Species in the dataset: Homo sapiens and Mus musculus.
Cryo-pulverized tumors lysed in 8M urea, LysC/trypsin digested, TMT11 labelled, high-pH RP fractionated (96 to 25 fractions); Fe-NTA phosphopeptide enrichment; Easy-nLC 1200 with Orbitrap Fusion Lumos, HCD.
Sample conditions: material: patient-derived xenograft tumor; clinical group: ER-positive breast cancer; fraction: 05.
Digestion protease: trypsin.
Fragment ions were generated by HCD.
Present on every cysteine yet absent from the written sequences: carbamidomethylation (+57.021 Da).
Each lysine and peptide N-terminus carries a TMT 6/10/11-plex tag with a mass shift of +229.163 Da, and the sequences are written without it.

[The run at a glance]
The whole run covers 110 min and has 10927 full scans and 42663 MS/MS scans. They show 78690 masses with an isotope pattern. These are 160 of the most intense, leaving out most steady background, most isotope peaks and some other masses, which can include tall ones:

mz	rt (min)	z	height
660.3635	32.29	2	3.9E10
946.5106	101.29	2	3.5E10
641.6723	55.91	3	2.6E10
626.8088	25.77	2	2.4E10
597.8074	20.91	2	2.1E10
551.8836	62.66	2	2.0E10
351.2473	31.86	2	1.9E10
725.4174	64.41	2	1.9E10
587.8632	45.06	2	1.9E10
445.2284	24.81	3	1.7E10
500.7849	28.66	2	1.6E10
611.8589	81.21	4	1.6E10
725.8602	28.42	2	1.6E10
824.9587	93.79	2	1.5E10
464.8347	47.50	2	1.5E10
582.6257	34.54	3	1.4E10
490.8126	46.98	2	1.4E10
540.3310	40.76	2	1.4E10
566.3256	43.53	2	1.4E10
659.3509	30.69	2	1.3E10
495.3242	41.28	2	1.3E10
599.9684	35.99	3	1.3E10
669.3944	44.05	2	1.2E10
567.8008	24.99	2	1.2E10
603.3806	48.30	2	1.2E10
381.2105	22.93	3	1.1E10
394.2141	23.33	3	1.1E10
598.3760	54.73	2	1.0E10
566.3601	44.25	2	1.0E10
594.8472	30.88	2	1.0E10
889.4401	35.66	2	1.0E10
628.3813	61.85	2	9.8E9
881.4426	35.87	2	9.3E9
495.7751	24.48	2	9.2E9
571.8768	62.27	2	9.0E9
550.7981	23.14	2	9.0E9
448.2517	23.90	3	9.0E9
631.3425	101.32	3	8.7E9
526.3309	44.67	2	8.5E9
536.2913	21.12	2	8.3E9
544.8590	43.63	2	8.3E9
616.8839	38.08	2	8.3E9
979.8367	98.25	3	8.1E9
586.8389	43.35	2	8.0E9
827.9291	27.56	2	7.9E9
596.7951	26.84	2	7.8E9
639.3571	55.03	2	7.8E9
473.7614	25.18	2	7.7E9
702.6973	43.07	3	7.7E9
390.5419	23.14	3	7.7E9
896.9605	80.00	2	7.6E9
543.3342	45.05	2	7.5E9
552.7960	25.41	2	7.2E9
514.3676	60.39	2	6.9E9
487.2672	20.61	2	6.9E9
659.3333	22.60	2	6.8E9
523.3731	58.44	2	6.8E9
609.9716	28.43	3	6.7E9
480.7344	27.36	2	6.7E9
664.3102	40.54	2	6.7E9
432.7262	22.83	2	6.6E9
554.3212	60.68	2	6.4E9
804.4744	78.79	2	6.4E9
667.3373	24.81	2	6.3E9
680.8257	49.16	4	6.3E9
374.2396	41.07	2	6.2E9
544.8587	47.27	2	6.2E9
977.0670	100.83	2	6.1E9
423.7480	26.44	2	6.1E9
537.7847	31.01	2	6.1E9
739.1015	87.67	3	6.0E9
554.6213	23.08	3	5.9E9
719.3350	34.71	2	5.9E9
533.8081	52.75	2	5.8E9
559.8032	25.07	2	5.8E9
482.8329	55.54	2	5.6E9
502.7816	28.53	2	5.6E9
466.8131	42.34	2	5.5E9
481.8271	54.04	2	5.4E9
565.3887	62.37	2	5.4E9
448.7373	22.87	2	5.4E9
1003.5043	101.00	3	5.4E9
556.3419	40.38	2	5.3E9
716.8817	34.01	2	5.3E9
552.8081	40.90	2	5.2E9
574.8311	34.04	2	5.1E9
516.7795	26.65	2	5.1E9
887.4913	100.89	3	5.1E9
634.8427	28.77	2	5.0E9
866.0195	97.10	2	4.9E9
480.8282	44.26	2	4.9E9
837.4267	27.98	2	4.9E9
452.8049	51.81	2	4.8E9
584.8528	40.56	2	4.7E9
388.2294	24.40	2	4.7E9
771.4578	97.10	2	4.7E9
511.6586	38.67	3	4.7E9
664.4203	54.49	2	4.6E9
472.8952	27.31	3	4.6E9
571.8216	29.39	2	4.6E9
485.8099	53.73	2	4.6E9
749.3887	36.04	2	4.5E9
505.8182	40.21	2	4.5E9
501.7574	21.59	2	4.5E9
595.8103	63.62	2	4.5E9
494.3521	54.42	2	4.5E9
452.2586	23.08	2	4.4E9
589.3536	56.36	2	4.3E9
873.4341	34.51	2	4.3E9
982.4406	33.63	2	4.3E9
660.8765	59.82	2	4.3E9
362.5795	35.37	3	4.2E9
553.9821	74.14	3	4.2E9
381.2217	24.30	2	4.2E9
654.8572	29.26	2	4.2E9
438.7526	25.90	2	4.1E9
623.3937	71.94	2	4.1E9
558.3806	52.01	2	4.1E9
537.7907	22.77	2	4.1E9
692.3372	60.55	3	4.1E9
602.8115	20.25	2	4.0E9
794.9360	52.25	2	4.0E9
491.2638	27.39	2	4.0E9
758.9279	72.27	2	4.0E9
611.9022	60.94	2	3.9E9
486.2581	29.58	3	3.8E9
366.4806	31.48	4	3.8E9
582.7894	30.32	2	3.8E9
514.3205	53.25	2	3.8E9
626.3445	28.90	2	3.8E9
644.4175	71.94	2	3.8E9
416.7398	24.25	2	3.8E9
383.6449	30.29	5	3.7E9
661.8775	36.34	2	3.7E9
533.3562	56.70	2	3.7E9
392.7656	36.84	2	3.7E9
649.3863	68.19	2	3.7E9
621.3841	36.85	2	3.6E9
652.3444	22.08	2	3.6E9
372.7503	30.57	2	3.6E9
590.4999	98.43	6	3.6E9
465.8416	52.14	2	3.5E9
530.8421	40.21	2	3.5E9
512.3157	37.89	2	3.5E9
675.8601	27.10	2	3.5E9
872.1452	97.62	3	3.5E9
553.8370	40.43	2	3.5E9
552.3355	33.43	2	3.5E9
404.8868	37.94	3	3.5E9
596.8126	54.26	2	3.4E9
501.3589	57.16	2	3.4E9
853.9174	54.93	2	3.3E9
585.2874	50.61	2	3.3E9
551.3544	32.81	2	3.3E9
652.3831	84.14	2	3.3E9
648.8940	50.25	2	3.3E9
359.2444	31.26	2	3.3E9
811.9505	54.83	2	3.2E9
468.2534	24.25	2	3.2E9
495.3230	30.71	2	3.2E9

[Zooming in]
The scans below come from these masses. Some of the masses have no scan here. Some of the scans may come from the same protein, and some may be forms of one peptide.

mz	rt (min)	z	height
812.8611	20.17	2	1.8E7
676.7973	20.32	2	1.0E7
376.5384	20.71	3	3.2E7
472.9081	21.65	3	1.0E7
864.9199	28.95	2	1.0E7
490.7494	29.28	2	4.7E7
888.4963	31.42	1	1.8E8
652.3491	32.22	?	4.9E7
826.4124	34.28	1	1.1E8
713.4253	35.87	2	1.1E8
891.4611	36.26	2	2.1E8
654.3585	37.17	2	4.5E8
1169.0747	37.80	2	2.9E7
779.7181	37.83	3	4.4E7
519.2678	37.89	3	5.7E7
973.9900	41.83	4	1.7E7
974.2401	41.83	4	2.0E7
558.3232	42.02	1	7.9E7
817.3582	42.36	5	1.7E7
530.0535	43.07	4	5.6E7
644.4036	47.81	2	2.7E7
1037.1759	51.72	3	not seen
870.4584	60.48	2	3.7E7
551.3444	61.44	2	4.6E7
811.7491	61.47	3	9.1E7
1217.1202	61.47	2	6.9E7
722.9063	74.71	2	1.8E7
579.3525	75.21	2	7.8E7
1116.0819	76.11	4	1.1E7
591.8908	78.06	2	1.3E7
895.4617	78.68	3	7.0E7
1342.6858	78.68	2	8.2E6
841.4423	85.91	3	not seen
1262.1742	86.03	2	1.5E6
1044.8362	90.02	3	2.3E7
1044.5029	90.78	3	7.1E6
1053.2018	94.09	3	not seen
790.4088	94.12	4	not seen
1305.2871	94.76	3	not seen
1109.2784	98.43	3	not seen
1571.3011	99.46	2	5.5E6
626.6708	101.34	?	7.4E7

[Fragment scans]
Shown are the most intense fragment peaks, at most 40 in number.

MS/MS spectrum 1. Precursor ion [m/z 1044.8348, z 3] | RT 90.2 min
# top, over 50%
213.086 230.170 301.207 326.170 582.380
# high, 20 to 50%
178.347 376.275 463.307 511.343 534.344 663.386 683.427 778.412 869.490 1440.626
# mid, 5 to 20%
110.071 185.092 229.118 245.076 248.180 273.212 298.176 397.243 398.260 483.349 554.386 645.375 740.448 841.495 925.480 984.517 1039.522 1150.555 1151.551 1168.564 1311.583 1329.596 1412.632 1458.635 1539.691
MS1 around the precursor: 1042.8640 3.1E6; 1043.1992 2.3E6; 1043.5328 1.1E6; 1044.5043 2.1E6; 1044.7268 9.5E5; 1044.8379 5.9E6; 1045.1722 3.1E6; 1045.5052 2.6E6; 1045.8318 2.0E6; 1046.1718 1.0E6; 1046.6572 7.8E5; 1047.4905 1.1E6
Interpreted peaks: nothing assigned
Sequence: none found

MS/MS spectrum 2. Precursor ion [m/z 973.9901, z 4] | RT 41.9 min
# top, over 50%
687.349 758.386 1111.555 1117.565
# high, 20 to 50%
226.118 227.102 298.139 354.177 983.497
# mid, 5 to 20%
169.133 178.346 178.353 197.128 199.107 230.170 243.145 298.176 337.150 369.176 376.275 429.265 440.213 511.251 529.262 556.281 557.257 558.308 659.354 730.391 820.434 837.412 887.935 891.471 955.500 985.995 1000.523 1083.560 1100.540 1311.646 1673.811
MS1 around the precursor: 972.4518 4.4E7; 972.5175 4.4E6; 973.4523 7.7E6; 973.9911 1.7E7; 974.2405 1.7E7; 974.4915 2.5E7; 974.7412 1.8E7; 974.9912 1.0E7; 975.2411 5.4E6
Interpreted peaks:
376.275: y1+ +K
820.434: y5+
891.471: y6+ +A
1117.565: y8+ +PE
1311.646: y10+ +GH
1673.811: y14+
837.412: y14++
887.935: y15++ +T
985.995: y17++ +PV
429.265: b2+ +AQ
558.308: b3+ +E
687.349: b4+ +E
758.386: b5+ +A
983.497: b7+ +PQ
1111.555: b8+ +Q
1100.540: y8-NH3+
659.354: a4+
730.391: a5+
955.500: a7+
1083.560: a8+
169.133: internal PV-CO
197.128: internal PV
199.107: internal TP
226.118: internal PQ
227.102: internal PE
298.139: internal EAP
298.176: internal TPV
354.177: internal PQQ
369.176: internal PEAA
440.213: internal PEAAA
511.251: internal PEAAAA
557.257: internal PAGHGH
230.170: tag ion
Sequence: AQEEAPQQPEAAAAVTTPVTPAGHGHPEANSNEK
Chance of being right: 90%

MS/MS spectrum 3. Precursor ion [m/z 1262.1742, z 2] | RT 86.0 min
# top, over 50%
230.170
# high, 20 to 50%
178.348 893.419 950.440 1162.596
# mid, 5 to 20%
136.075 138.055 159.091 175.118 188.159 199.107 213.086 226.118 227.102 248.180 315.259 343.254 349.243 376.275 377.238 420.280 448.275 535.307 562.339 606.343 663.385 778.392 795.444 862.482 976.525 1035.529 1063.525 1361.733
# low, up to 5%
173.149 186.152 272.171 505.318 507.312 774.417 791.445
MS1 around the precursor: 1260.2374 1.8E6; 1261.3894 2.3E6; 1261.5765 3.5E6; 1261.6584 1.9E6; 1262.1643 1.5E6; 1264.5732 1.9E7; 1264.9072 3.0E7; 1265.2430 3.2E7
Interpreted peaks:
376.275: y1+ +K
505.318: y2+ +E
562.339: y3+ +G
663.385: y4+ +T
791.445: y5+ +Q
862.482: y6+ +A
976.525: y7+ +N
377.238: b1+ +F
448.275: b2+ +A
535.307: b3+ +S
606.343: b4+ +A
778.392: b6+ +GD
893.419: b7+ +D
950.440: b8+ +G
1063.525: b9+ +I
1162.596: b10+ +V
774.417: y5-NH3+
349.243: a1+
420.280: a2+
507.312: a3+
1035.529: a9+
159.091: immonium W
230.170: tag ion
Sequence: FASAGDDGIVVVWNAQTGEK with an M+1 precursor
Chance of being right: 98%

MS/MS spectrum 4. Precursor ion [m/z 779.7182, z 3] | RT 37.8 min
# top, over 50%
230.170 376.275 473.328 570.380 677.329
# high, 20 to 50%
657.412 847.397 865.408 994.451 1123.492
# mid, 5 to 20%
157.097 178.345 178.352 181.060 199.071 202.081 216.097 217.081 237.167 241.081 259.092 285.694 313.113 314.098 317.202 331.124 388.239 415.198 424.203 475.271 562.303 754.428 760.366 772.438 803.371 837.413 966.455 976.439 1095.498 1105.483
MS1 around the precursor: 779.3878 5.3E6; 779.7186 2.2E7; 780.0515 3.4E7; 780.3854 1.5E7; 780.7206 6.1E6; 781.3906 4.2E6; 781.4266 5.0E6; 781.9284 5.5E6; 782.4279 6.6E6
Interpreted peaks:
376.275: y1+ +K
473.328: y2+ +P
237.167: y2++
570.380: y3+ +P
285.694: y3++
657.412: y4+ +S
772.438: y5+ +D
317.202: b1+ +S
388.239: b2+ +A
475.271: b3+ +S
562.303: b4+ +S
677.329: b5+ +D
865.408: b7+ +TS
994.451: b8+ +E
1123.492: b9+ +E
754.428: y5-H2O+
966.455: y16-H2O++
760.366: b6-H2O+
847.397: b7-H2O+
976.439: b8-H2O+
1105.483: b9-H2O+
837.413: a7+
1095.498: a9+
199.071: internal DT-H2O
202.081: internal NS
216.097: internal SQ
217.081: internal DT
241.081: internal EE-H2O
259.092: internal EE
313.113: internal SQD-H2O
331.124: internal SQD
230.170: tag ion
Sequence: SASSDTSEELNSQDSPPK
Chance of being right: 99%

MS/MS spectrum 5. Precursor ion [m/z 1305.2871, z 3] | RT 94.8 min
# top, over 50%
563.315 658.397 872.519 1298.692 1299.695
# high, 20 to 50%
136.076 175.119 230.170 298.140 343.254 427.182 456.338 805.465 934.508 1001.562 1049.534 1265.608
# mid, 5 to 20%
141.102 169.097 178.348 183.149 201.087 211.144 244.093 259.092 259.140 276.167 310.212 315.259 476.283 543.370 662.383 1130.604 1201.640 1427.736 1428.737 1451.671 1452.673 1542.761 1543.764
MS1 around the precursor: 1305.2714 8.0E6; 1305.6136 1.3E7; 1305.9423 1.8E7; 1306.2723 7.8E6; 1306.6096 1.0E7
Interpreted peaks:
175.119: y1+ +R
276.167: y2+ +T
476.283: y4+ +SI
563.315: y5+ +S
662.383: y6+ +V
872.519: y8+ +PL
1001.562: y9+ +E
1130.604: y10+ +E
1201.640: y11+ +A
1298.692: y12+ +P
1427.736: y13+ +E
1542.761: y14+ +D
343.254: b1+ +L
456.338: b2+ +I
543.370: b3+ +S
658.397: b4+ +D
805.465: b5+ +F
934.508: b6+ +E
1049.534: b7+ +D
1265.608: b9+ +TD
1451.671: b11+ +GE
259.140: y2-NH3+
315.259: a1+
141.102: internal PA-CO
169.097: internal PA
183.149: internal PL-CO
201.087: internal AE
211.144: internal PL
244.093: internal NE
259.092: internal EE
298.140: internal EPA
310.212: internal PLV
427.182: internal EPAE
136.076: immonium Y
230.170: tag ion
1299.695: y12+ isotope
1428.737: y13+ isotope
1452.673: b11+ isotope
1543.764: y14+ isotope
Sequence: LISDFEDTDGEGGAYTDNELDEPAEEPLVSSITR
Chance of being right: 90%

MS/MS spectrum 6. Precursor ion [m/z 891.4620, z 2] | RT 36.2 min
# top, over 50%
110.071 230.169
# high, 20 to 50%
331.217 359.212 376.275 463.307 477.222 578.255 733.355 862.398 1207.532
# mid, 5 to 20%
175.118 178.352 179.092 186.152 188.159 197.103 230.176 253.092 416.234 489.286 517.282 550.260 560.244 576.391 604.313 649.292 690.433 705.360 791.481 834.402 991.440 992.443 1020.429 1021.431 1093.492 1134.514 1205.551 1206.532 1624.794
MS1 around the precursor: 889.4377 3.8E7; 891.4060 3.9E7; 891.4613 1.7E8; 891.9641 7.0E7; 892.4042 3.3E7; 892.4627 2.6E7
Interpreted peaks:
376.275: y1+ +K
463.307: y2+ +S
576.391: y3+ +L
690.433: y4+ +N
791.481: y5+ +T
359.212: b1+ +E
416.234: b2+ +G
517.282: b3+ +T
604.313: b4+ +S
733.355: b5+ +E
862.398: b6+ +E
991.440: b7+ +E
1206.532: b9+ +TN
331.217: a1+
489.286: a3+
705.360: a5+
834.402: a6+
230.169: tag ion
992.443: b7+ isotope
Sequence: EGTSEEETNLSK
Chance of being right: 99%

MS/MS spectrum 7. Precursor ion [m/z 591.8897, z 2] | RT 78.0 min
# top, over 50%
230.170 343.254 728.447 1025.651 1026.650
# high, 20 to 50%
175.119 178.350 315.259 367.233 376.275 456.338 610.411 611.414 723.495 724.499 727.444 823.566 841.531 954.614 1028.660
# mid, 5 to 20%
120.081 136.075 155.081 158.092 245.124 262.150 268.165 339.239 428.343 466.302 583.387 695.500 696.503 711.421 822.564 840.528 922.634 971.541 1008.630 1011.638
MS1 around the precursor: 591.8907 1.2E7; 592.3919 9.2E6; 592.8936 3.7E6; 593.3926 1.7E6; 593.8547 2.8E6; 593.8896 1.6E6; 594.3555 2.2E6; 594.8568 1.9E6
Interpreted peaks:
175.119: y1+ +R
262.150: y2+ +S
727.444: y7+
840.528: y8+ +L
343.254: b1+ +L
456.338: b2+ +L
610.411: b4+ +PG
723.495: b5+ +L
822.564: b6+ +V
158.092: y1-NH3+
245.124: y2-NH3+
315.259: a1+
428.343: a2+
695.500: a5+
268.165: internal LPG
367.233: internal PGLV
466.302: internal PGLVV
230.170: tag ion
Sequence: LLPGLVVSR
Chance of being right: 99%

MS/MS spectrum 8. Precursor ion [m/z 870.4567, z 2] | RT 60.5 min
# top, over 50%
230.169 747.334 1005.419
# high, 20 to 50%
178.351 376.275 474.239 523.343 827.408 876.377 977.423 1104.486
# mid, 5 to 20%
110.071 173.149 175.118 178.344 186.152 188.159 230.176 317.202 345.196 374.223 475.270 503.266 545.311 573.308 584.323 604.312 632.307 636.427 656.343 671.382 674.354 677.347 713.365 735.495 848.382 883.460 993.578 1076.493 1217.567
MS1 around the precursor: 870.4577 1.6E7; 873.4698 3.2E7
Interpreted peaks:
376.275: y1+ +K
523.343: y2+ +F
636.427: y3+ +L
735.495: y4+ +V
993.578: y6+ +EE
317.202: b1+ +S
374.223: b2+ +G
503.266: b3+ +E
632.307: b4+ +E
747.334: b5+ +D
876.377: b6+ +E
1005.419: b7+ +E
1104.486: b8+ +V
1217.567: b9+ +L
475.270: a3+
604.312: a4+
848.382: a6+
977.423: a7+
1076.493: a8+
230.169: tag ion
Sequence: SGEEDEEVLFK
Chance of being right: 99%

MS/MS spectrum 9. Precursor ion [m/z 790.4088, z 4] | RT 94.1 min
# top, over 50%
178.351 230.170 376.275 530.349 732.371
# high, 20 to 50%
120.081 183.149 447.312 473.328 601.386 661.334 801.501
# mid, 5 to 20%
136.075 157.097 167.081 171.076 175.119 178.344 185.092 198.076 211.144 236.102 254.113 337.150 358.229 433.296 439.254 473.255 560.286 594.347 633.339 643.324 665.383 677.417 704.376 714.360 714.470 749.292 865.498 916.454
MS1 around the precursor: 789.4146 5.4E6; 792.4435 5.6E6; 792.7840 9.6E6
Interpreted peaks:
376.275: y1+ +K
447.312: y2+ +A
594.347: y3+ +M[Oxidation]
665.383: y4+ +A
865.498: y6+ +SL
358.229: b1+ +Q
473.255: b2+ +D
560.286: b3+ +S
661.334: b4+ +T
732.371: b5+ +A
916.454: b7+ +PS
530.349: y3-CH4SO+
601.386: y4-CH4SO+
714.470: y5-CH4SO+
801.501: y6-CH4SO+
643.324: b4-H2O+
714.360: b5-H2O+
633.339: a4+
704.376: a5+
157.097: internal PS-CO
167.081: internal PS-H2O
183.149: internal PI-CO
185.092: internal PS
211.144: internal PI
439.254: internal DPIL
120.081: immonium F
230.170: tag ion
Sequence: QDSTAPSSTSSSDPILDFNISLAM[Oxidation]AK with an M+1 precursor
Chance of being right: 85%
Next best: other (confidence 15%)

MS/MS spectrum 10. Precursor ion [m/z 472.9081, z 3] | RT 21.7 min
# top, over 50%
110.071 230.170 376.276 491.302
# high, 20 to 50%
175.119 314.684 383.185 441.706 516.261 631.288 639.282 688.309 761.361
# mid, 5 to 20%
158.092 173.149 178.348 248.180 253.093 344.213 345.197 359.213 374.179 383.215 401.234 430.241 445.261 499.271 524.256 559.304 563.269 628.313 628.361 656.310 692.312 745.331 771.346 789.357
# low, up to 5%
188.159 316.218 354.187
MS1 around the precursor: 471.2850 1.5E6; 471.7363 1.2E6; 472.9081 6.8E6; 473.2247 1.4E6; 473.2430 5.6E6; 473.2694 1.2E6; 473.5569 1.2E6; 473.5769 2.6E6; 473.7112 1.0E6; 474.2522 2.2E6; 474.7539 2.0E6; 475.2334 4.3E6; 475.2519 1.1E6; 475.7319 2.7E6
Interpreted peaks:
376.276: y1+ +K
491.302: y2+ +D
628.361: y3+ +H
314.684: y3++
344.213: b1+ +N
401.234: b2+ +G
516.261: b3+ +D
631.288: b4+ +D
688.309: b5+ +G
789.357: b6+ +T
771.346: b6-H2O+
316.218: a1+
761.361: a6+
253.093: internal HD
110.071: immonium H
230.170: tag ion
Sequence: NGDDGTHDK
Chance of being right: 99%

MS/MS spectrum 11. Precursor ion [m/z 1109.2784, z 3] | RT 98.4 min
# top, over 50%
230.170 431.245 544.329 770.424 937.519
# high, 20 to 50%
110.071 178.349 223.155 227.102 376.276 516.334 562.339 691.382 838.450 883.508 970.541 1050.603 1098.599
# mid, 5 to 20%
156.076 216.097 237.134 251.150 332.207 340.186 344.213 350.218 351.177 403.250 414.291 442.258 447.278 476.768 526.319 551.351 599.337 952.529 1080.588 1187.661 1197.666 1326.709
Interpreted peaks:
376.276: y1+ +K
562.339: y3+ +GE
691.382: y4+ +E
838.450: y5+ +F
937.519: y6+ +V
1050.603: y7+ +I
1187.661: y8+ +H
344.213: b1+ +N
431.245: b2+ +S
544.329: b3+ +L
770.424: b5+ +PE
883.508: b6+ +L
970.541: b7+ +S
1098.599: b8+ +Q
1197.666: b9+ +V
1326.709: b10+ +E
526.319: b3-H2O+
952.529: b7-H2O+
1080.588: b8-H2O+
403.250: a2+
516.334: a3+
216.097: internal SQ
223.155: internal HI-CO
227.102: internal PE
237.134: internal VH
251.150: internal HI
340.186: internal LPE
350.218: internal VHI
351.177: internal NVH
110.071: immonium H
230.170: tag ion
Sequence: NSLPELSQVEANSTLLNVHIVFEGEK
Chance of being right: 90%

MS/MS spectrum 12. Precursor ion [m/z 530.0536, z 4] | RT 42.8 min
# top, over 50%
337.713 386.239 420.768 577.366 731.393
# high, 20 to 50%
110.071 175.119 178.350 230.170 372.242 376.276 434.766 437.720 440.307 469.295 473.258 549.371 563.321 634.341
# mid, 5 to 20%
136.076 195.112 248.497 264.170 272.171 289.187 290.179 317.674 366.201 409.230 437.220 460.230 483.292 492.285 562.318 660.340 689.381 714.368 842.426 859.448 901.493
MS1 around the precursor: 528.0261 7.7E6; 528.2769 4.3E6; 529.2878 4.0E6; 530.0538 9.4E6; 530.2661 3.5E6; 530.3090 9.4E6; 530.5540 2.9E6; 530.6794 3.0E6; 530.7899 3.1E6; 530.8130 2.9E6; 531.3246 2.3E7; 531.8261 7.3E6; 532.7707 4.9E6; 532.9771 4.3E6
Interpreted peaks:
175.119: y1+ +R
272.171: y2+ +P
409.230: y3+ +H
634.341: y5+ +PQ
317.674: y5++
731.393: y6+ +P
366.201: y6++
859.448: y7+ +Q
440.307: b2+ +PL
577.366: b3+ +H
289.187: b3++
337.713: b4++ +P
386.239: b5++ +P
434.766: b6++ +P
483.292: b7++ +P
714.368: y6-NH3+
842.426: y7-NH3+
549.371: a3+
195.112: internal PP
460.230: internal PPQH
110.071: immonium H
230.170: tag ion
Sequence: PLHPPPPPPVQPPQHPR
Chance of being right: 99%

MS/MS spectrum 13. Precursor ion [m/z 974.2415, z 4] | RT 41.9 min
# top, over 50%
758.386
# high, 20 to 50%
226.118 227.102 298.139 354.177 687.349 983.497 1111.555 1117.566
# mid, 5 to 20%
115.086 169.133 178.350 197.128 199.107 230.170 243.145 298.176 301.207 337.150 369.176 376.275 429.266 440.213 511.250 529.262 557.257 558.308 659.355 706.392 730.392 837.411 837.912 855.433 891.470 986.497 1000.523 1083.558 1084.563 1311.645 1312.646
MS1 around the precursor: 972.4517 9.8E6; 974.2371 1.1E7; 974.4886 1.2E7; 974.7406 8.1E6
Interpreted peaks:
376.275: y1+ +K
706.392: y4+ +SNE
891.470: y6+ +AN
1117.566: y8+ +PE
1311.645: y10+ +GH
837.411: y14++
301.207: b1+ +A
429.266: b2+ +Q
558.308: b3+ +E
687.349: b4+ +E
758.386: b5+ +A
855.433: b6+ +P
983.497: b7+ +Q
1111.555: b8+ +Q
659.355: a4+
730.392: a5+
1083.558: a8+
169.133: internal PV-CO
197.128: internal PV
199.107: internal TP
226.118: internal PQ
227.102: internal PE
298.139: internal EAP
298.176: internal TPV
354.177: internal PQQ
369.176: internal PEAA
440.213: internal PEAAA
511.250: internal PEAAAA
557.257: internal PAGHGH
230.170: tag ion
837.912: y14++ isotope
1084.563: a8+ isotope
1312.646: y10+ isotope
Sequence: AQEEAPQQPEAAAAVTTPVTPAGHGHPEANSNEK with an M+1 precursor
Chance of being right: 90%

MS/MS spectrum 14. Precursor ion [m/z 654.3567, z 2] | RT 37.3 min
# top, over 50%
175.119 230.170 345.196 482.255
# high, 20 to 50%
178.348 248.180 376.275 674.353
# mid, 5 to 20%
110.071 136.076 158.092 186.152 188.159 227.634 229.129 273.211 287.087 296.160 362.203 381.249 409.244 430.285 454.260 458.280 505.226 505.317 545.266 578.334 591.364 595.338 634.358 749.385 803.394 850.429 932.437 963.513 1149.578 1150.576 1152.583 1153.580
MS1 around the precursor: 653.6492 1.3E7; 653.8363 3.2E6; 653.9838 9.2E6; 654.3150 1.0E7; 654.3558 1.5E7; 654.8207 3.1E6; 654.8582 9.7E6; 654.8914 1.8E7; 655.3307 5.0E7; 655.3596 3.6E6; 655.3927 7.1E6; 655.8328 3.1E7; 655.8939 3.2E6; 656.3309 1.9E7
Interpreted peaks:
376.275: y1+ +K
505.317: y2+ +E
634.358: y3+ +E
749.385: y4+ +D
850.429: y5+ +T
963.513: y6+ +L
482.255: y6++
345.196: b1+ +D
458.280: b2+ +L
674.353: b4+ +TD
803.394: b5+ +E
932.437: b6+ +E
430.285: a2+
230.170: tag ion
Sequence: DLTDEEK
Chance of being right: 99%

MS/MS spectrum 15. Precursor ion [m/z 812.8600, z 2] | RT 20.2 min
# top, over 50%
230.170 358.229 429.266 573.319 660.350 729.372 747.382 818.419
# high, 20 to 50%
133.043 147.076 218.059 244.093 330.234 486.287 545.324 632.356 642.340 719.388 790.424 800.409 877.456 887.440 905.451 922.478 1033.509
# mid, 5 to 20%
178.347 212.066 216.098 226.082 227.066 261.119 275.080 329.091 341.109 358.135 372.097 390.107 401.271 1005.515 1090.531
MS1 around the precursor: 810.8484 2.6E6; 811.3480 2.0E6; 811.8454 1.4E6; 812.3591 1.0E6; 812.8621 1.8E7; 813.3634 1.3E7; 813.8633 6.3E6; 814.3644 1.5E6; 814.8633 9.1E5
Interpreted peaks:
147.076: y1+ +Q
261.119: y2+ +N
358.229: b1+ +Q
429.266: b2+ +A
486.287: b3+ +G
573.319: b4+ +S
660.350: b5+ +S
747.382: b6+ +S
818.419: b7+ +A
905.451: b8+ +S
1033.509: b9+ +Q
1090.531: b10+ +G
244.093: y2-NH3+
358.135: y3-NH3+
642.340: b5-H2O+
729.372: b6-H2O+
800.409: b7-H2O+
887.440: b8-H2O+
330.234: a1+
401.271: a2+
545.324: a4+
632.356: a5+
719.388: a6+
790.424: a7+
877.456: a8+
1005.515: a9+
216.098: internal SQ
218.059: internal GC
275.080: internal CN
133.043: immonium C(cam)
230.170: tag ion
Sequence: QAGSSSASQGCNNQ
Chance of being right: 99%

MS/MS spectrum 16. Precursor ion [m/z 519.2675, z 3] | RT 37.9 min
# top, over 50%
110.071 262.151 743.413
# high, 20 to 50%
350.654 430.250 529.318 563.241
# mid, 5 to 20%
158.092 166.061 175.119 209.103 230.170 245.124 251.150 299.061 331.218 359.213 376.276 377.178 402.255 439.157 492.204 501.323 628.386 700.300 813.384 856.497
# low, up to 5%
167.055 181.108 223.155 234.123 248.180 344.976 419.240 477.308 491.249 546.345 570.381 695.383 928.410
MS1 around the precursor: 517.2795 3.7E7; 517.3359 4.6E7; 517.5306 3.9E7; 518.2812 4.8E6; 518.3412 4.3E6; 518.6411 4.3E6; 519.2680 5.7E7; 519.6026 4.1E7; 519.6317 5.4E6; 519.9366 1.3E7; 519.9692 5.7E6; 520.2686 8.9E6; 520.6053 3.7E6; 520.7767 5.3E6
Interpreted peaks:
175.119: y1+ +R
262.151: y2+ +S
377.178: y3+ +D
492.204: y4+ +D
563.241: y5+ +A
700.300: y6+ +H
350.654: y6++
813.384: y7+ +L
928.410: y8+ +D
359.213: b1+ +E
430.250: b2+ +A
529.318: b3+ +V
628.386: b4+ +V
743.413: b5+ +D
856.497: b6+ +L
158.092: y1-NH3+
245.124: y2-NH3+
331.218: a1+
402.255: a2+
501.323: a3+
181.108: internal HA-CO
209.103: internal HA
223.155: internal LH-CO
251.150: internal LH
439.157: internal HADD
110.071: immonium H
230.170: tag ion
Sequence: EAVVDLHADDSR
Chance of being right: 99%

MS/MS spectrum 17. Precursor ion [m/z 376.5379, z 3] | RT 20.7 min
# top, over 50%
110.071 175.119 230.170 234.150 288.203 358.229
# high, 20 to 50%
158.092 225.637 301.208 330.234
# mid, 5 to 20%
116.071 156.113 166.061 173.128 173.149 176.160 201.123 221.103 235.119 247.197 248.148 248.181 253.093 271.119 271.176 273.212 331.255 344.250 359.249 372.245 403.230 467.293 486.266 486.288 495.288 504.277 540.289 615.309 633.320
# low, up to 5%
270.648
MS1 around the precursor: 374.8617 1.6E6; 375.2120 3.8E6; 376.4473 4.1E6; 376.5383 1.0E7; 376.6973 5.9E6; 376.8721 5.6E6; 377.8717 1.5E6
Interpreted peaks:
175.119: y1+ +R
288.203: y2+ +I
504.277: y4+ +ES
633.320: y5+ +E
358.229: b1+ +Q
495.288: b2+ +H
248.148: b2++
158.092: y1-NH3+
271.176: y2-NH3+
486.266: y4-H2O+
615.309: y5-H2O+
330.234: a1+
467.293: a2+
173.128: internal SI-CO
201.123: internal SI
110.071: immonium H
230.170: tag ion
Sequence: QHEESIR
Chance of being right: 60%
Next best: QHEESLR (confidence 40%)
I/L variants: identical fragment masses.

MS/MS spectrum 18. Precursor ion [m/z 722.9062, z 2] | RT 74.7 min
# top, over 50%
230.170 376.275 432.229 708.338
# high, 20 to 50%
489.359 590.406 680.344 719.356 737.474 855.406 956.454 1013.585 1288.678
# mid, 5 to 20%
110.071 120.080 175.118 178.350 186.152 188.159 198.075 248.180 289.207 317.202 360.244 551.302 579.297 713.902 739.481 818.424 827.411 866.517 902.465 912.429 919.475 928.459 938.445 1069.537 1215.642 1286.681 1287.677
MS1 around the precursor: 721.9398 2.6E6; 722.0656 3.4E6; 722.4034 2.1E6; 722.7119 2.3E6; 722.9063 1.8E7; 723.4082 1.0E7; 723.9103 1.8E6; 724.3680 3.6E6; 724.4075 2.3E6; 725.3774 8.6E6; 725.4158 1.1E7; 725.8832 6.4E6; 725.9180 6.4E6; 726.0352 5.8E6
Interpreted peaks:
376.275: y1+ +K
489.359: y2+ +L
590.406: y3+ +T
737.474: y4+ +F
866.517: y5+ +E
1013.585: y6+ +F
317.202: b1+ +S
432.229: b2+ +D
579.297: b3+ +F
708.338: b4+ +E
855.406: b5+ +F
956.454: b6+ +T
1069.537: b7+ +L
938.445: b6-H2O+
289.207: a1+
551.302: a3+
680.344: a4+
827.411: a5+
928.459: a6+
713.902: parent-H2O++
120.080: immonium F
230.170: tag ion
Sequence: SDFEFTLK
Chance of being right: 99%

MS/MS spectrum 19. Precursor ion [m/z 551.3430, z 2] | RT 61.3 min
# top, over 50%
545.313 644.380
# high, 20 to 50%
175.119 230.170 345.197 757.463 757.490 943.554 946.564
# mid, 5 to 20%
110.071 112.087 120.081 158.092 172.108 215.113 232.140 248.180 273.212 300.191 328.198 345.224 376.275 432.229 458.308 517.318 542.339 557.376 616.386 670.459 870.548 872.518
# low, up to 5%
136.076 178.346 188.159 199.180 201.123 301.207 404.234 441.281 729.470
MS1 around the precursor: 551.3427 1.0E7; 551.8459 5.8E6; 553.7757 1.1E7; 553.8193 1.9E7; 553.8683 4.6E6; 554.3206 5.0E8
Interpreted peaks:
175.119: y1+ +R
232.140: y2+ +G
345.224: y3+ +L
458.308: y4+ +L
557.376: y5+ +V
670.459: y6+ +L
757.490: y7+ +S
345.197: b1+ +D
432.229: b2+ +S
545.313: b3+ +L
644.380: b4+ +V
757.463: b5+ +L
870.548: b6+ +L
158.092: y1-NH3+
215.113: y2-NH3+
328.198: y3-NH3+
441.281: y4-NH3+
404.234: a2+
517.318: a3+
616.386: a4+
729.470: a5+
542.339: parent-H2O++
201.123: internal SL
300.191: internal SLV
112.087: immonium R-NH3
230.170: tag ion
Sequence: DSLVLLGR
Chance of being right: 99%

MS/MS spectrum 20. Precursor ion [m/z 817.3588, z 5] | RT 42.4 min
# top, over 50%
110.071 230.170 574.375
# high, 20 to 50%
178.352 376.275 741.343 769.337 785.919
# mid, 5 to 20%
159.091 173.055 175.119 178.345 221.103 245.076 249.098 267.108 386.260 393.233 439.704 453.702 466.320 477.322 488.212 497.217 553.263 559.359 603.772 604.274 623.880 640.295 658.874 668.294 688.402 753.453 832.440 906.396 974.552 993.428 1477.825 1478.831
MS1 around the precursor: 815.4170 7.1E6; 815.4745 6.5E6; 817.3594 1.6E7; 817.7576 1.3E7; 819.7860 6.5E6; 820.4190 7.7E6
Interpreted peaks:
376.275: y1+ +K
477.322: y2+ +T
574.375: y3+ +P
466.320: y4++ +K
559.359: y5++ +W
623.880: y6++ +E
688.402: y7++ +E
393.233: b1+ +Y
553.263: b2+ +C
640.295: b3+ +S
769.337: b4+ +E
906.396: b5+ +H
453.702: b5++
993.428: b6+ +S
497.217: b6++
603.772: b8++ +VN
668.294: b9++ +E
488.212: b6-H2O++
741.343: a4+
173.055: internal DG
245.076: internal ED
249.098: internal EH-H2O
267.108: internal EH
110.071: immonium H
159.091: immonium W
230.170: tag ion
604.274: b8++ isotope
Sequence: YCSEHSVNEHEDGDGDDDEGDDEEWKPTK with an M+1 precursor
Chance of being right: 99%

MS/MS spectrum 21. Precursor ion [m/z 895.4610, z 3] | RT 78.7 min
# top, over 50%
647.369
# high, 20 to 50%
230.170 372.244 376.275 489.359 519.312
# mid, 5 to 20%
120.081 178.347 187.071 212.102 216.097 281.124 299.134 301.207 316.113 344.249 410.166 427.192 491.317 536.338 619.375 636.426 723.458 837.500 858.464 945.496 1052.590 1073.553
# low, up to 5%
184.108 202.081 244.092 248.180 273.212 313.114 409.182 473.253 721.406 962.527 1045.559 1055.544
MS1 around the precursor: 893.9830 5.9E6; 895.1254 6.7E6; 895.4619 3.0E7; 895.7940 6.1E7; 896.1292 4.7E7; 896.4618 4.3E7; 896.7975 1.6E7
Interpreted peaks:
376.275: y1+ +K
489.359: y2+ +I
636.426: y3+ +F
723.458: y4+ +S
837.500: y5+ +N
1052.590: y7+ +SQ
301.207: b1+ +A
372.244: b2+ +A
519.312: b3+ +F
647.369: b4+ +Q
858.464: b6+ +PN
945.496: b7+ +S
1073.553: b8+ +Q
1055.544: b8-H2O+
273.212: a1+
344.249: a2+
491.317: a3+
619.375: a4+
1045.559: a8+
184.108: internal PN-CO
187.071: internal GE
202.081: internal NS
212.102: internal PN
216.097: internal SQ
281.124: internal PNS-H2O
299.134: internal PNS
316.113: internal GEE
427.192: internal QPNS
120.081: immonium F
230.170: tag ion
Sequence: AAFQPNSQIGEEMSQNSFIK
Chance of being right: 99%

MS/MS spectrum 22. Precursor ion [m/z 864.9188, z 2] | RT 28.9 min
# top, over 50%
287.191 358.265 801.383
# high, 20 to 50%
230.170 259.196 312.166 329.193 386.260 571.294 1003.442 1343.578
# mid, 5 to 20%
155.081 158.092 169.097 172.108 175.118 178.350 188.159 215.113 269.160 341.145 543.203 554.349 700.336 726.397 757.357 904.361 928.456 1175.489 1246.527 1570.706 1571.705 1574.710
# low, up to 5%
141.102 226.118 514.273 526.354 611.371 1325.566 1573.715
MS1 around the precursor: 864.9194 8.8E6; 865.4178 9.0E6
Interpreted peaks:
175.118: y1+ +R
329.193: y3+ +PG
514.273: y5+ +GQ
571.294: y6+ +G
700.336: y7+ +E
801.383: y8+ +T
1003.442: y10+ +SD
1175.489: y12+ +GN[Deamidated]
1246.527: y13+ +A
1343.578: y14+ +P
287.191: b1+ +G
386.260: b2+ +V
554.349: b4+ +PA
611.371: b5+ +G
726.397: b6+ +N[Deamidated]
928.456: b8+ +SD
158.092: y1-NH3+
215.113: y2-NH3+
312.166: y3-NH3+
1325.566: y14-H2O+
259.196: a1+
358.265: a2+
526.354: a4+
141.102: internal PA-CO
155.081: internal PG
169.097: internal PA
226.118: internal QP
341.145: internal PAGN[Deamidated]
543.203: internal PAGN[Deamidated]SD
230.170: tag ion
Sequence: GVPAGN[Deamidated]SDTEGGQPGR
Chance of being right: 99%

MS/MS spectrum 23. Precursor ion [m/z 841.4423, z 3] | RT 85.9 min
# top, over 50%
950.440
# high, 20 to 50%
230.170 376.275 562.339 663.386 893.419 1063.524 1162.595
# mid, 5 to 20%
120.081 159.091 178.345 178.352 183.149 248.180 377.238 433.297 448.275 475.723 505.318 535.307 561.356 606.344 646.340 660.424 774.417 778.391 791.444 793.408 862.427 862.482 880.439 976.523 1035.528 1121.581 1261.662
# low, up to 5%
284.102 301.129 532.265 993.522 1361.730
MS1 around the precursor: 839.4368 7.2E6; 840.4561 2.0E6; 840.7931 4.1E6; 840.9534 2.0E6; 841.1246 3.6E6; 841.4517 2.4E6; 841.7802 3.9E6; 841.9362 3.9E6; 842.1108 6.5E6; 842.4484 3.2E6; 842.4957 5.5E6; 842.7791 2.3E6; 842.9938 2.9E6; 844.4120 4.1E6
Interpreted peaks:
376.275: y1+ +K
505.318: y2+ +E
562.339: y3+ +G
663.386: y4+ +T
791.444: y5+ +Q
862.482: y6+ +A
976.523: y7+ +N
377.238: b1+ +F
448.275: b2+ +A
535.307: b3+ +S
606.344: b4+ +A
778.391: b6+ +GD
893.419: b7+ +D
950.440: b8+ +G
1063.524: b9+ +I
1162.595: b10+ +V
1261.662: b11+ +V
774.417: y5-NH3+
1035.528: a9+
301.129: internal WN
120.081: immonium F
159.091: immonium W
230.170: tag ion
Sequence: FASAGDDGIVVVWNAQTGEK
Chance of being right: 99%

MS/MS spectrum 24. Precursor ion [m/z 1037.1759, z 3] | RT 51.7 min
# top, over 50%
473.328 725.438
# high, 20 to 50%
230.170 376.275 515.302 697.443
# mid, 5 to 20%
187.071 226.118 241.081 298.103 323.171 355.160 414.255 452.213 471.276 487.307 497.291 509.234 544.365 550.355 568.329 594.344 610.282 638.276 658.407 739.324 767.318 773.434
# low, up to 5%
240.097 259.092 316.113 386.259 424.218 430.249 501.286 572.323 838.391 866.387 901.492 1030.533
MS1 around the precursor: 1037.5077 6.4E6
Interpreted peaks:
376.275: y1+ +K
473.328: y2+ +P
544.365: y3+ +A
658.407: y4+ +N
773.434: y5+ +D
901.492: y6+ +Q
1030.533: y7+ +E
414.255: b2+ +PS
515.302: b3+ +T
725.438: b5+ +PI
497.291: b3-H2O+
594.344: b4-H2O+
386.259: a2+
487.307: a3+
697.443: a5+
187.071: internal EG
226.118: internal PQ
241.081: internal EE-H2O
259.092: internal EE
298.103: internal EGE-H2O
316.113: internal EGE
323.171: internal PPQ
355.160: internal PQE
452.213: internal PPQE
509.234: internal PPQEG
638.276: internal PPQEGE
230.170: tag ion
Sequence: PSTPIPPQEGEEVGESSEEQDNAPK
Chance of being right: 90%

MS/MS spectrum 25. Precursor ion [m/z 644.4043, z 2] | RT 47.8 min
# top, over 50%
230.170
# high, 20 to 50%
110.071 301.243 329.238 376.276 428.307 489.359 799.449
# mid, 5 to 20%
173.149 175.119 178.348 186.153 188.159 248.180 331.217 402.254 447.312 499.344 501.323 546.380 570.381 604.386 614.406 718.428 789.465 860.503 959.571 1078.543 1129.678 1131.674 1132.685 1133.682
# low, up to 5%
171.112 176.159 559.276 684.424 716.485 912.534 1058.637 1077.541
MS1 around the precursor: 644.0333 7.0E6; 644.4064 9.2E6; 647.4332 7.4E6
Interpreted peaks:
376.276: y1+ +K
489.359: y2+ +L
604.386: y3+ +D
718.428: y4+ +N
789.465: y5+ +A
860.503: y6+ +A
959.571: y7+ +V
329.238: b1+ +V
428.307: b2+ +V
499.344: b3+ +A
570.381: b4+ +A
684.424: b5+ +N
799.449: b6+ +D
912.534: b7+ +L
301.243: a1+
171.112: internal VA
230.170: tag ion
Sequence: VVAANDLK
Chance of being right: 99%

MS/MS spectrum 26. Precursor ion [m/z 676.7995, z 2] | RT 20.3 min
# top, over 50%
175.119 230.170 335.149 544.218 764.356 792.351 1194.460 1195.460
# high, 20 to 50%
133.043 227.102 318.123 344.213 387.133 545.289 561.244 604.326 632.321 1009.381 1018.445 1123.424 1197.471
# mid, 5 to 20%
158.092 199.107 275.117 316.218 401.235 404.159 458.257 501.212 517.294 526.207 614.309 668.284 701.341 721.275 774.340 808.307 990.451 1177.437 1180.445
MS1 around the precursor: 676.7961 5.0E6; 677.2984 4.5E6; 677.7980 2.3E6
Interpreted peaks:
175.119: y1+ +R
335.149: y2+ +C
561.244: y4+ +PE
721.275: y5+ +C
808.307: y6+ +S
1009.381: y9+ +GGS
344.213: b1+ +N
401.235: b2+ +G
458.257: b3+ +G
545.289: b4+ +S
632.321: b5+ +S
792.351: b6+ +C
1018.445: b8+ +PE
158.092: y1-NH3+
318.123: y2-NH3+
544.218: y4-NH3+
614.309: b5-H2O+
774.340: b6-H2O+
316.218: a1+
517.294: a4+
604.326: a5+
764.356: a6+
990.451: a8+
668.284: parent-NH3++
199.107: internal PE-CO
227.102: internal PE
387.133: internal CPE
133.043: immonium C(cam)
230.170: tag ion
Sequence: NGGSSCPECR
Chance of being right: 99%

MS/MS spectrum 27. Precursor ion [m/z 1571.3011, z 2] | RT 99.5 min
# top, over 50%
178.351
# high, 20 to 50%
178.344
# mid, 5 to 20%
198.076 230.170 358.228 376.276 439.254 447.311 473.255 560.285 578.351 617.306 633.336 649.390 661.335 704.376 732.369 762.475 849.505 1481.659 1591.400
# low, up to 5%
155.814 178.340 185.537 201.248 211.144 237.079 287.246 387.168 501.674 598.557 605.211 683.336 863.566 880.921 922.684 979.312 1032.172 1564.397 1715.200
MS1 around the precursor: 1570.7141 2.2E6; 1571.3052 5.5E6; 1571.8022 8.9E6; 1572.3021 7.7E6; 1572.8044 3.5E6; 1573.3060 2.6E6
Interpreted peaks:
376.276: y1+ +K
447.311: y2+ +A
578.351: y3+ +M
649.390: y4+ +A
762.475: y5+ +L
849.505: y6+ +S
358.228: b1+ +Q
473.255: b2+ +D
560.285: b3+ +S
661.335: b4+ +T
732.369: b5+ +A
633.336: a4+
704.376: a5+
439.254: internal DPIL
230.170: tag ion
Sequence: QDSTAPSSTSSSDPILDFNISLAMAK
Chance of being right: 90%

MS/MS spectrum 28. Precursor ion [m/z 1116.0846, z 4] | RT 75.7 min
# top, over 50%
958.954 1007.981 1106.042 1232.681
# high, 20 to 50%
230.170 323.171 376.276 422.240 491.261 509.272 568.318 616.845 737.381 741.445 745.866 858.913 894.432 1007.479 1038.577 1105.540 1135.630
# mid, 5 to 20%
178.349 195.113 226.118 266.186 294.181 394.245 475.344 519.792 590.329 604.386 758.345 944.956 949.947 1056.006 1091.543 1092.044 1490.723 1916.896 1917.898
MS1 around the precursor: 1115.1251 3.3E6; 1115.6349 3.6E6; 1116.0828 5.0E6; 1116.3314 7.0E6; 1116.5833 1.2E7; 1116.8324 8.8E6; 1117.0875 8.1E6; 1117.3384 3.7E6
Interpreted peaks:
376.276: y1+ +K
475.344: y2+ +V
604.386: y3+ +E
741.445: y4+ +H
1038.577: y7+ +PAE
519.792: y7++
1135.630: y8+ +P
568.318: y8++
1232.681: y9+ +P
616.845: y9++
1490.723: b8+
745.866: b8++
858.913: b10++ +PE
894.432: b11++ +A
1916.896: b12+ +E
958.954: b12++
1007.479: b13++ +P
1056.006: b14++ +P
1105.540: b15++ +V
294.181: y3-NH3++
949.947: b12-H2O++
195.113: internal PP
226.118: internal PQ
323.171: internal PPQ
422.240: internal VPPQ
509.272: internal PPQVS
230.170: tag ion
1007.981: b13++ isotope
1106.042: b15++ isotope
1917.898: b12+ isotope
Sequence: EEEEEEKEPEAEPPVPPQVSVEVALPPPAEHEVK
Chance of being right: 90%

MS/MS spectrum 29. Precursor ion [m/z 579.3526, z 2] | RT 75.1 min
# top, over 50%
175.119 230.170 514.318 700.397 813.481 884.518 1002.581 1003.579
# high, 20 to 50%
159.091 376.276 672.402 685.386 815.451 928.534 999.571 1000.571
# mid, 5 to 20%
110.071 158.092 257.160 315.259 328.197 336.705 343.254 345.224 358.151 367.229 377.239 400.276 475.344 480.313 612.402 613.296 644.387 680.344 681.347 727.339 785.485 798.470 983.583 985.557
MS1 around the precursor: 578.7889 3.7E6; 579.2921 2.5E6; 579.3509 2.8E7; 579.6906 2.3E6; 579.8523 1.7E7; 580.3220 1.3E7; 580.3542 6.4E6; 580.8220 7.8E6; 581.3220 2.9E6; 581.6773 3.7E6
Interpreted peaks:
175.119: y1+ +R
345.224: y3+ +AV
644.387: y5+ +WL
815.451: y7+ +GN
343.254: b1+ +L
400.276: b2+ +G
514.318: b3+ +N
700.397: b4+ +W
813.481: b5+ +L
884.518: b6+ +A
983.583: b7+ +V
158.092: y1-NH3+
257.160: y2-NH3+
328.197: y3-NH3+
315.259: a1+
672.402: a4+
785.485: a5+
358.151: internal GNW
159.091: immonium W
230.170: tag ion
Sequence: LGNWLAVR
Chance of being right: 99%

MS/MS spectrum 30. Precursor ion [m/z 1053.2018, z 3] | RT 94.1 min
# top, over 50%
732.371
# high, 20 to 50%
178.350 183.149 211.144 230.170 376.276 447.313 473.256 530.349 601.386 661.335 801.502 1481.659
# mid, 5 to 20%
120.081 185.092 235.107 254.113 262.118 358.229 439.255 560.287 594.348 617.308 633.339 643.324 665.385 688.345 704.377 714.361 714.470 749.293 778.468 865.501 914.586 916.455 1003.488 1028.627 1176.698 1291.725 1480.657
Compared with scan 27, this peptide measures about 16.00 Da heavier. Shared peaks include that scan's b1+, b2+, b3+, b4+, b5+, y1+ and y2+. Moved by the same mass: scan 27's y3+ to 594.348, y4+ to 665.385, y5+ to 778.468, y6+ to 865.501.
Interpreted peaks:
376.276: y1+ +K
447.313: y2+ +A
594.348: y3+ +M[Oxidation]
665.385: y4+ +A
778.468: y5+ +L
865.501: y6+ +S
358.229: b1+ +Q
473.256: b2+ +D
560.287: b3+ +S
661.335: b4+ +T
732.371: b5+ +A
916.455: b7+ +PS
1003.488: b8+ +S
1480.657: b13+
530.349: y3-CH4SO+
601.386: y4-CH4SO+
714.470: y5-CH4SO+
801.502: y6-CH4SO+
914.586: y7-CH4SO+
1028.627: y8-CH4SO+
643.324: b4-H2O+
714.361: b5-H2O+
633.339: a4+
704.377: a5+
183.149: internal PI-CO
185.092: internal PS
211.144: internal PI
262.118: internal FN
439.255: internal DPIL
120.081: immonium F
230.170: tag ion
1481.659: b13+ isotope
Sequence: QDSTAPSSTSSSDPILDFNISLAM[Oxidation]AK
Chance of being right: 99%

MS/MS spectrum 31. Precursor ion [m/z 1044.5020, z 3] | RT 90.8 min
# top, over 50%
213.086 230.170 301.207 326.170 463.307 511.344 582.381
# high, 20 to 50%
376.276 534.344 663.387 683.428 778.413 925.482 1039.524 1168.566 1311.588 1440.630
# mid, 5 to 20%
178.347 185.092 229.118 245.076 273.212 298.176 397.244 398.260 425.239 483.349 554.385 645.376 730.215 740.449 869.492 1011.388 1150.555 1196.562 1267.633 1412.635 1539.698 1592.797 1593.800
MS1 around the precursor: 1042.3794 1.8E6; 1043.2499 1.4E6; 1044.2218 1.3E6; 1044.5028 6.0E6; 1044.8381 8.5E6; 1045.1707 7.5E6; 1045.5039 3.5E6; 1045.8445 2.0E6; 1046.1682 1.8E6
Interpreted peaks: nothing assigned
Sequence: no confident match

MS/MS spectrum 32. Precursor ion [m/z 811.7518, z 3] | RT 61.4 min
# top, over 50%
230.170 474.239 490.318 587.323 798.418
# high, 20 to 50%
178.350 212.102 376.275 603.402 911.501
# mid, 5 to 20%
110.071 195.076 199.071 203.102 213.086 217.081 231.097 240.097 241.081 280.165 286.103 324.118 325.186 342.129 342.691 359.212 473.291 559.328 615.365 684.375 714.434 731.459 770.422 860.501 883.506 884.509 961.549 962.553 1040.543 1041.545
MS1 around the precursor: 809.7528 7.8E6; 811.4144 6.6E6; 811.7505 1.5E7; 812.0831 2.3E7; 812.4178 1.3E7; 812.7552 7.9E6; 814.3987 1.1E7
Interpreted peaks:
376.275: y1+ +K
490.318: y2+ +N
603.402: y3+ +I
731.459: y4+ +Q
860.501: y5+ +E
961.549: y6+ +T
359.212: b1+ +E
474.239: b2+ +D
587.323: b3+ +L
684.375: b4+ +P
798.418: b5+ +N
911.501: b6+ +L
1040.543: b7+ +E
473.291: y2-NH3+
714.434: y4-NH3+
559.328: a3+
770.422: a5+
883.506: a6+
199.071: internal ES-H2O
203.102: internal ET-CO
212.102: internal PN
213.086: internal ET-H2O
217.081: internal ES
231.097: internal ET
325.186: internal LPN
230.170: tag ion
962.553: y6+ isotope
1041.545: b7+ isotope
Sequence: EDLPNLESSEETEQINK
Chance of being right: 99%

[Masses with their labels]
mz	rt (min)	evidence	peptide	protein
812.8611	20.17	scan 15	QAGSSSASQGCNNQ	MAPKAPK3
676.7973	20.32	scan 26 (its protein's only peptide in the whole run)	NGGSSCPECR	Trim21 (rests on one peptide)
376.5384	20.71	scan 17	QHEESIR (I or L uncertain)	TJP2 (or a close relative)
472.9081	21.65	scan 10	NGDDGTHDK	ACIN1
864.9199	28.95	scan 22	GVPAGN[Deamidated]SDTEGGQPGR	ACIN1
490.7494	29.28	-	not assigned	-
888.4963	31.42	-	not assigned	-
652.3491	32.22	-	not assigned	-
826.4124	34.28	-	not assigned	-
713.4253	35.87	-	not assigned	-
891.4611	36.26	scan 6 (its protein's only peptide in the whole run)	EGTSEEETNLSK	Ces1b (rests on one peptide)
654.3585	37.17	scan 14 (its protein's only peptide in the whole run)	DLTDEEK	SMARCE1 (or a close relative) (rests on one peptide)
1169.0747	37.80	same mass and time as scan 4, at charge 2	SASSDTSEELNSQDSPPK	NHERF1
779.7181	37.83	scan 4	SASSDTSEELNSQDSPPK	NHERF1
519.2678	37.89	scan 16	EAVVDLHADDSR	ACIN1
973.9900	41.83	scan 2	AQEEAPQQPEAAAAVTTPVTPAGHGHPEANSNEK	EPB41L1
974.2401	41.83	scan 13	AQEEAPQQPEAAAAVTTPVTPAGHGHPEANSNEK with an M+1 precursor	EPB41L1
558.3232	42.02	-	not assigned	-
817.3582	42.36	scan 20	YCSEHSVNEHEDGDGDDDEGDDEEWKPTK with an M+1 precursor	KIF4A
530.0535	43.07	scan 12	PLHPPPPPPVQPPQHPR	ACIN1
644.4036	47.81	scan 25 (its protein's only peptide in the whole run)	VVAANDLK	UNC13B (or a close relative) (rests on one peptide)
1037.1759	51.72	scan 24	PSTPIPPQEGEEVGESSEEQDNAPK	TJP2
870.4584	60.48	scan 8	SGEEDEEVLFK	Ranbp2
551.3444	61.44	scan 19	DSLVLLGR	CIAO1
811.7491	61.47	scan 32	EDLPNLESSEETEQINK	VPS35
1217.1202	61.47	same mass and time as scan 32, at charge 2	EDLPNLESSEETEQINK	VPS35
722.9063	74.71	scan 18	SDFEFTLK	KIF4A (or a close relative)
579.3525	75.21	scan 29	LGNWLAVR	TJP2
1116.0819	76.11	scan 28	EEEEEEKEPEAEPPVPPQVSVEVALPPPAEHEVK	ACIN1
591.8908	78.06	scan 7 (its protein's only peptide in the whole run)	LLPGLVVSR	Slc29a3 (rests on one peptide)
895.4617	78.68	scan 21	AAFQPNSQIGEEMSQNSFIK	ACIN1
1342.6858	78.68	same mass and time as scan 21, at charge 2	AAFQPNSQIGEEMSQNSFIK	ACIN1
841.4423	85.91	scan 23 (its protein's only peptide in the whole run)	FASAGDDGIVVVWNAQTGEK	WDR41 (rests on one peptide)
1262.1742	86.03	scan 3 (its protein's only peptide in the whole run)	FASAGDDGIVVVWNAQTGEK with an M+1 precursor	WDR41 (rests on one peptide)
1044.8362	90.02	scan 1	not assigned	-
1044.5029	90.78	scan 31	not assigned	-
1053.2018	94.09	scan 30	QDSTAPSSTSSSDPILDFNISLAM[Oxidation]AK	NHERF1
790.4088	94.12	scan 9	QDSTAPSSTSSSDPILDFNISLAM[Oxidation]AK with an M+1 precursor	NHERF1
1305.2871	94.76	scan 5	LISDFEDTDGEGGAYTDNELDEPAEEPLVSSITR	TJP2
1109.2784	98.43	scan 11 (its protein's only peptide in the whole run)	NSLPELSQVEANSTLLNVHIVFEGEK	Chordc1 (rests on one peptide)
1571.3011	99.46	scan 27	QDSTAPSSTSSSDPILDFNISLAMAK	NHERF1
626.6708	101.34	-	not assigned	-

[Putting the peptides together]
- Scans 4, 9, 27 and 30: 2 peptides of Na(+)/H(+) exchange regulatory cofactor NHE-RF1 (NHERF1, O14745). These scans cover residues 288-331 of its 358 residues.
- Scans 5, 17, 24 and 29: 4 peptides of Tight junction protein 2 (TJP2, Q9UDY2). These scans cover residues 642-649, 918-951, 957-963 and 1052-1076 of its 1190 residues. 1 of the peptides could also come from a close relative.
- Scans 10, 12, 16, 21, 22 and 28: 6 peptides of Apoptotic chromatin condensation inducer in the nucleus (ACIN1, Q9UKV3). These scans cover residues 119-138, 832-847, 885-896, 905-913, 936-969 and 1116-1132 of its 1341 residues.
- Scans 18 and 20: 2 peptides of Chromosome-associated kinesin KIF4A (KIF4A, O95239). These scans cover residues 130-137 and 1046-1074 of its 1232 residues. 1 of the peptides could also come from a close relative.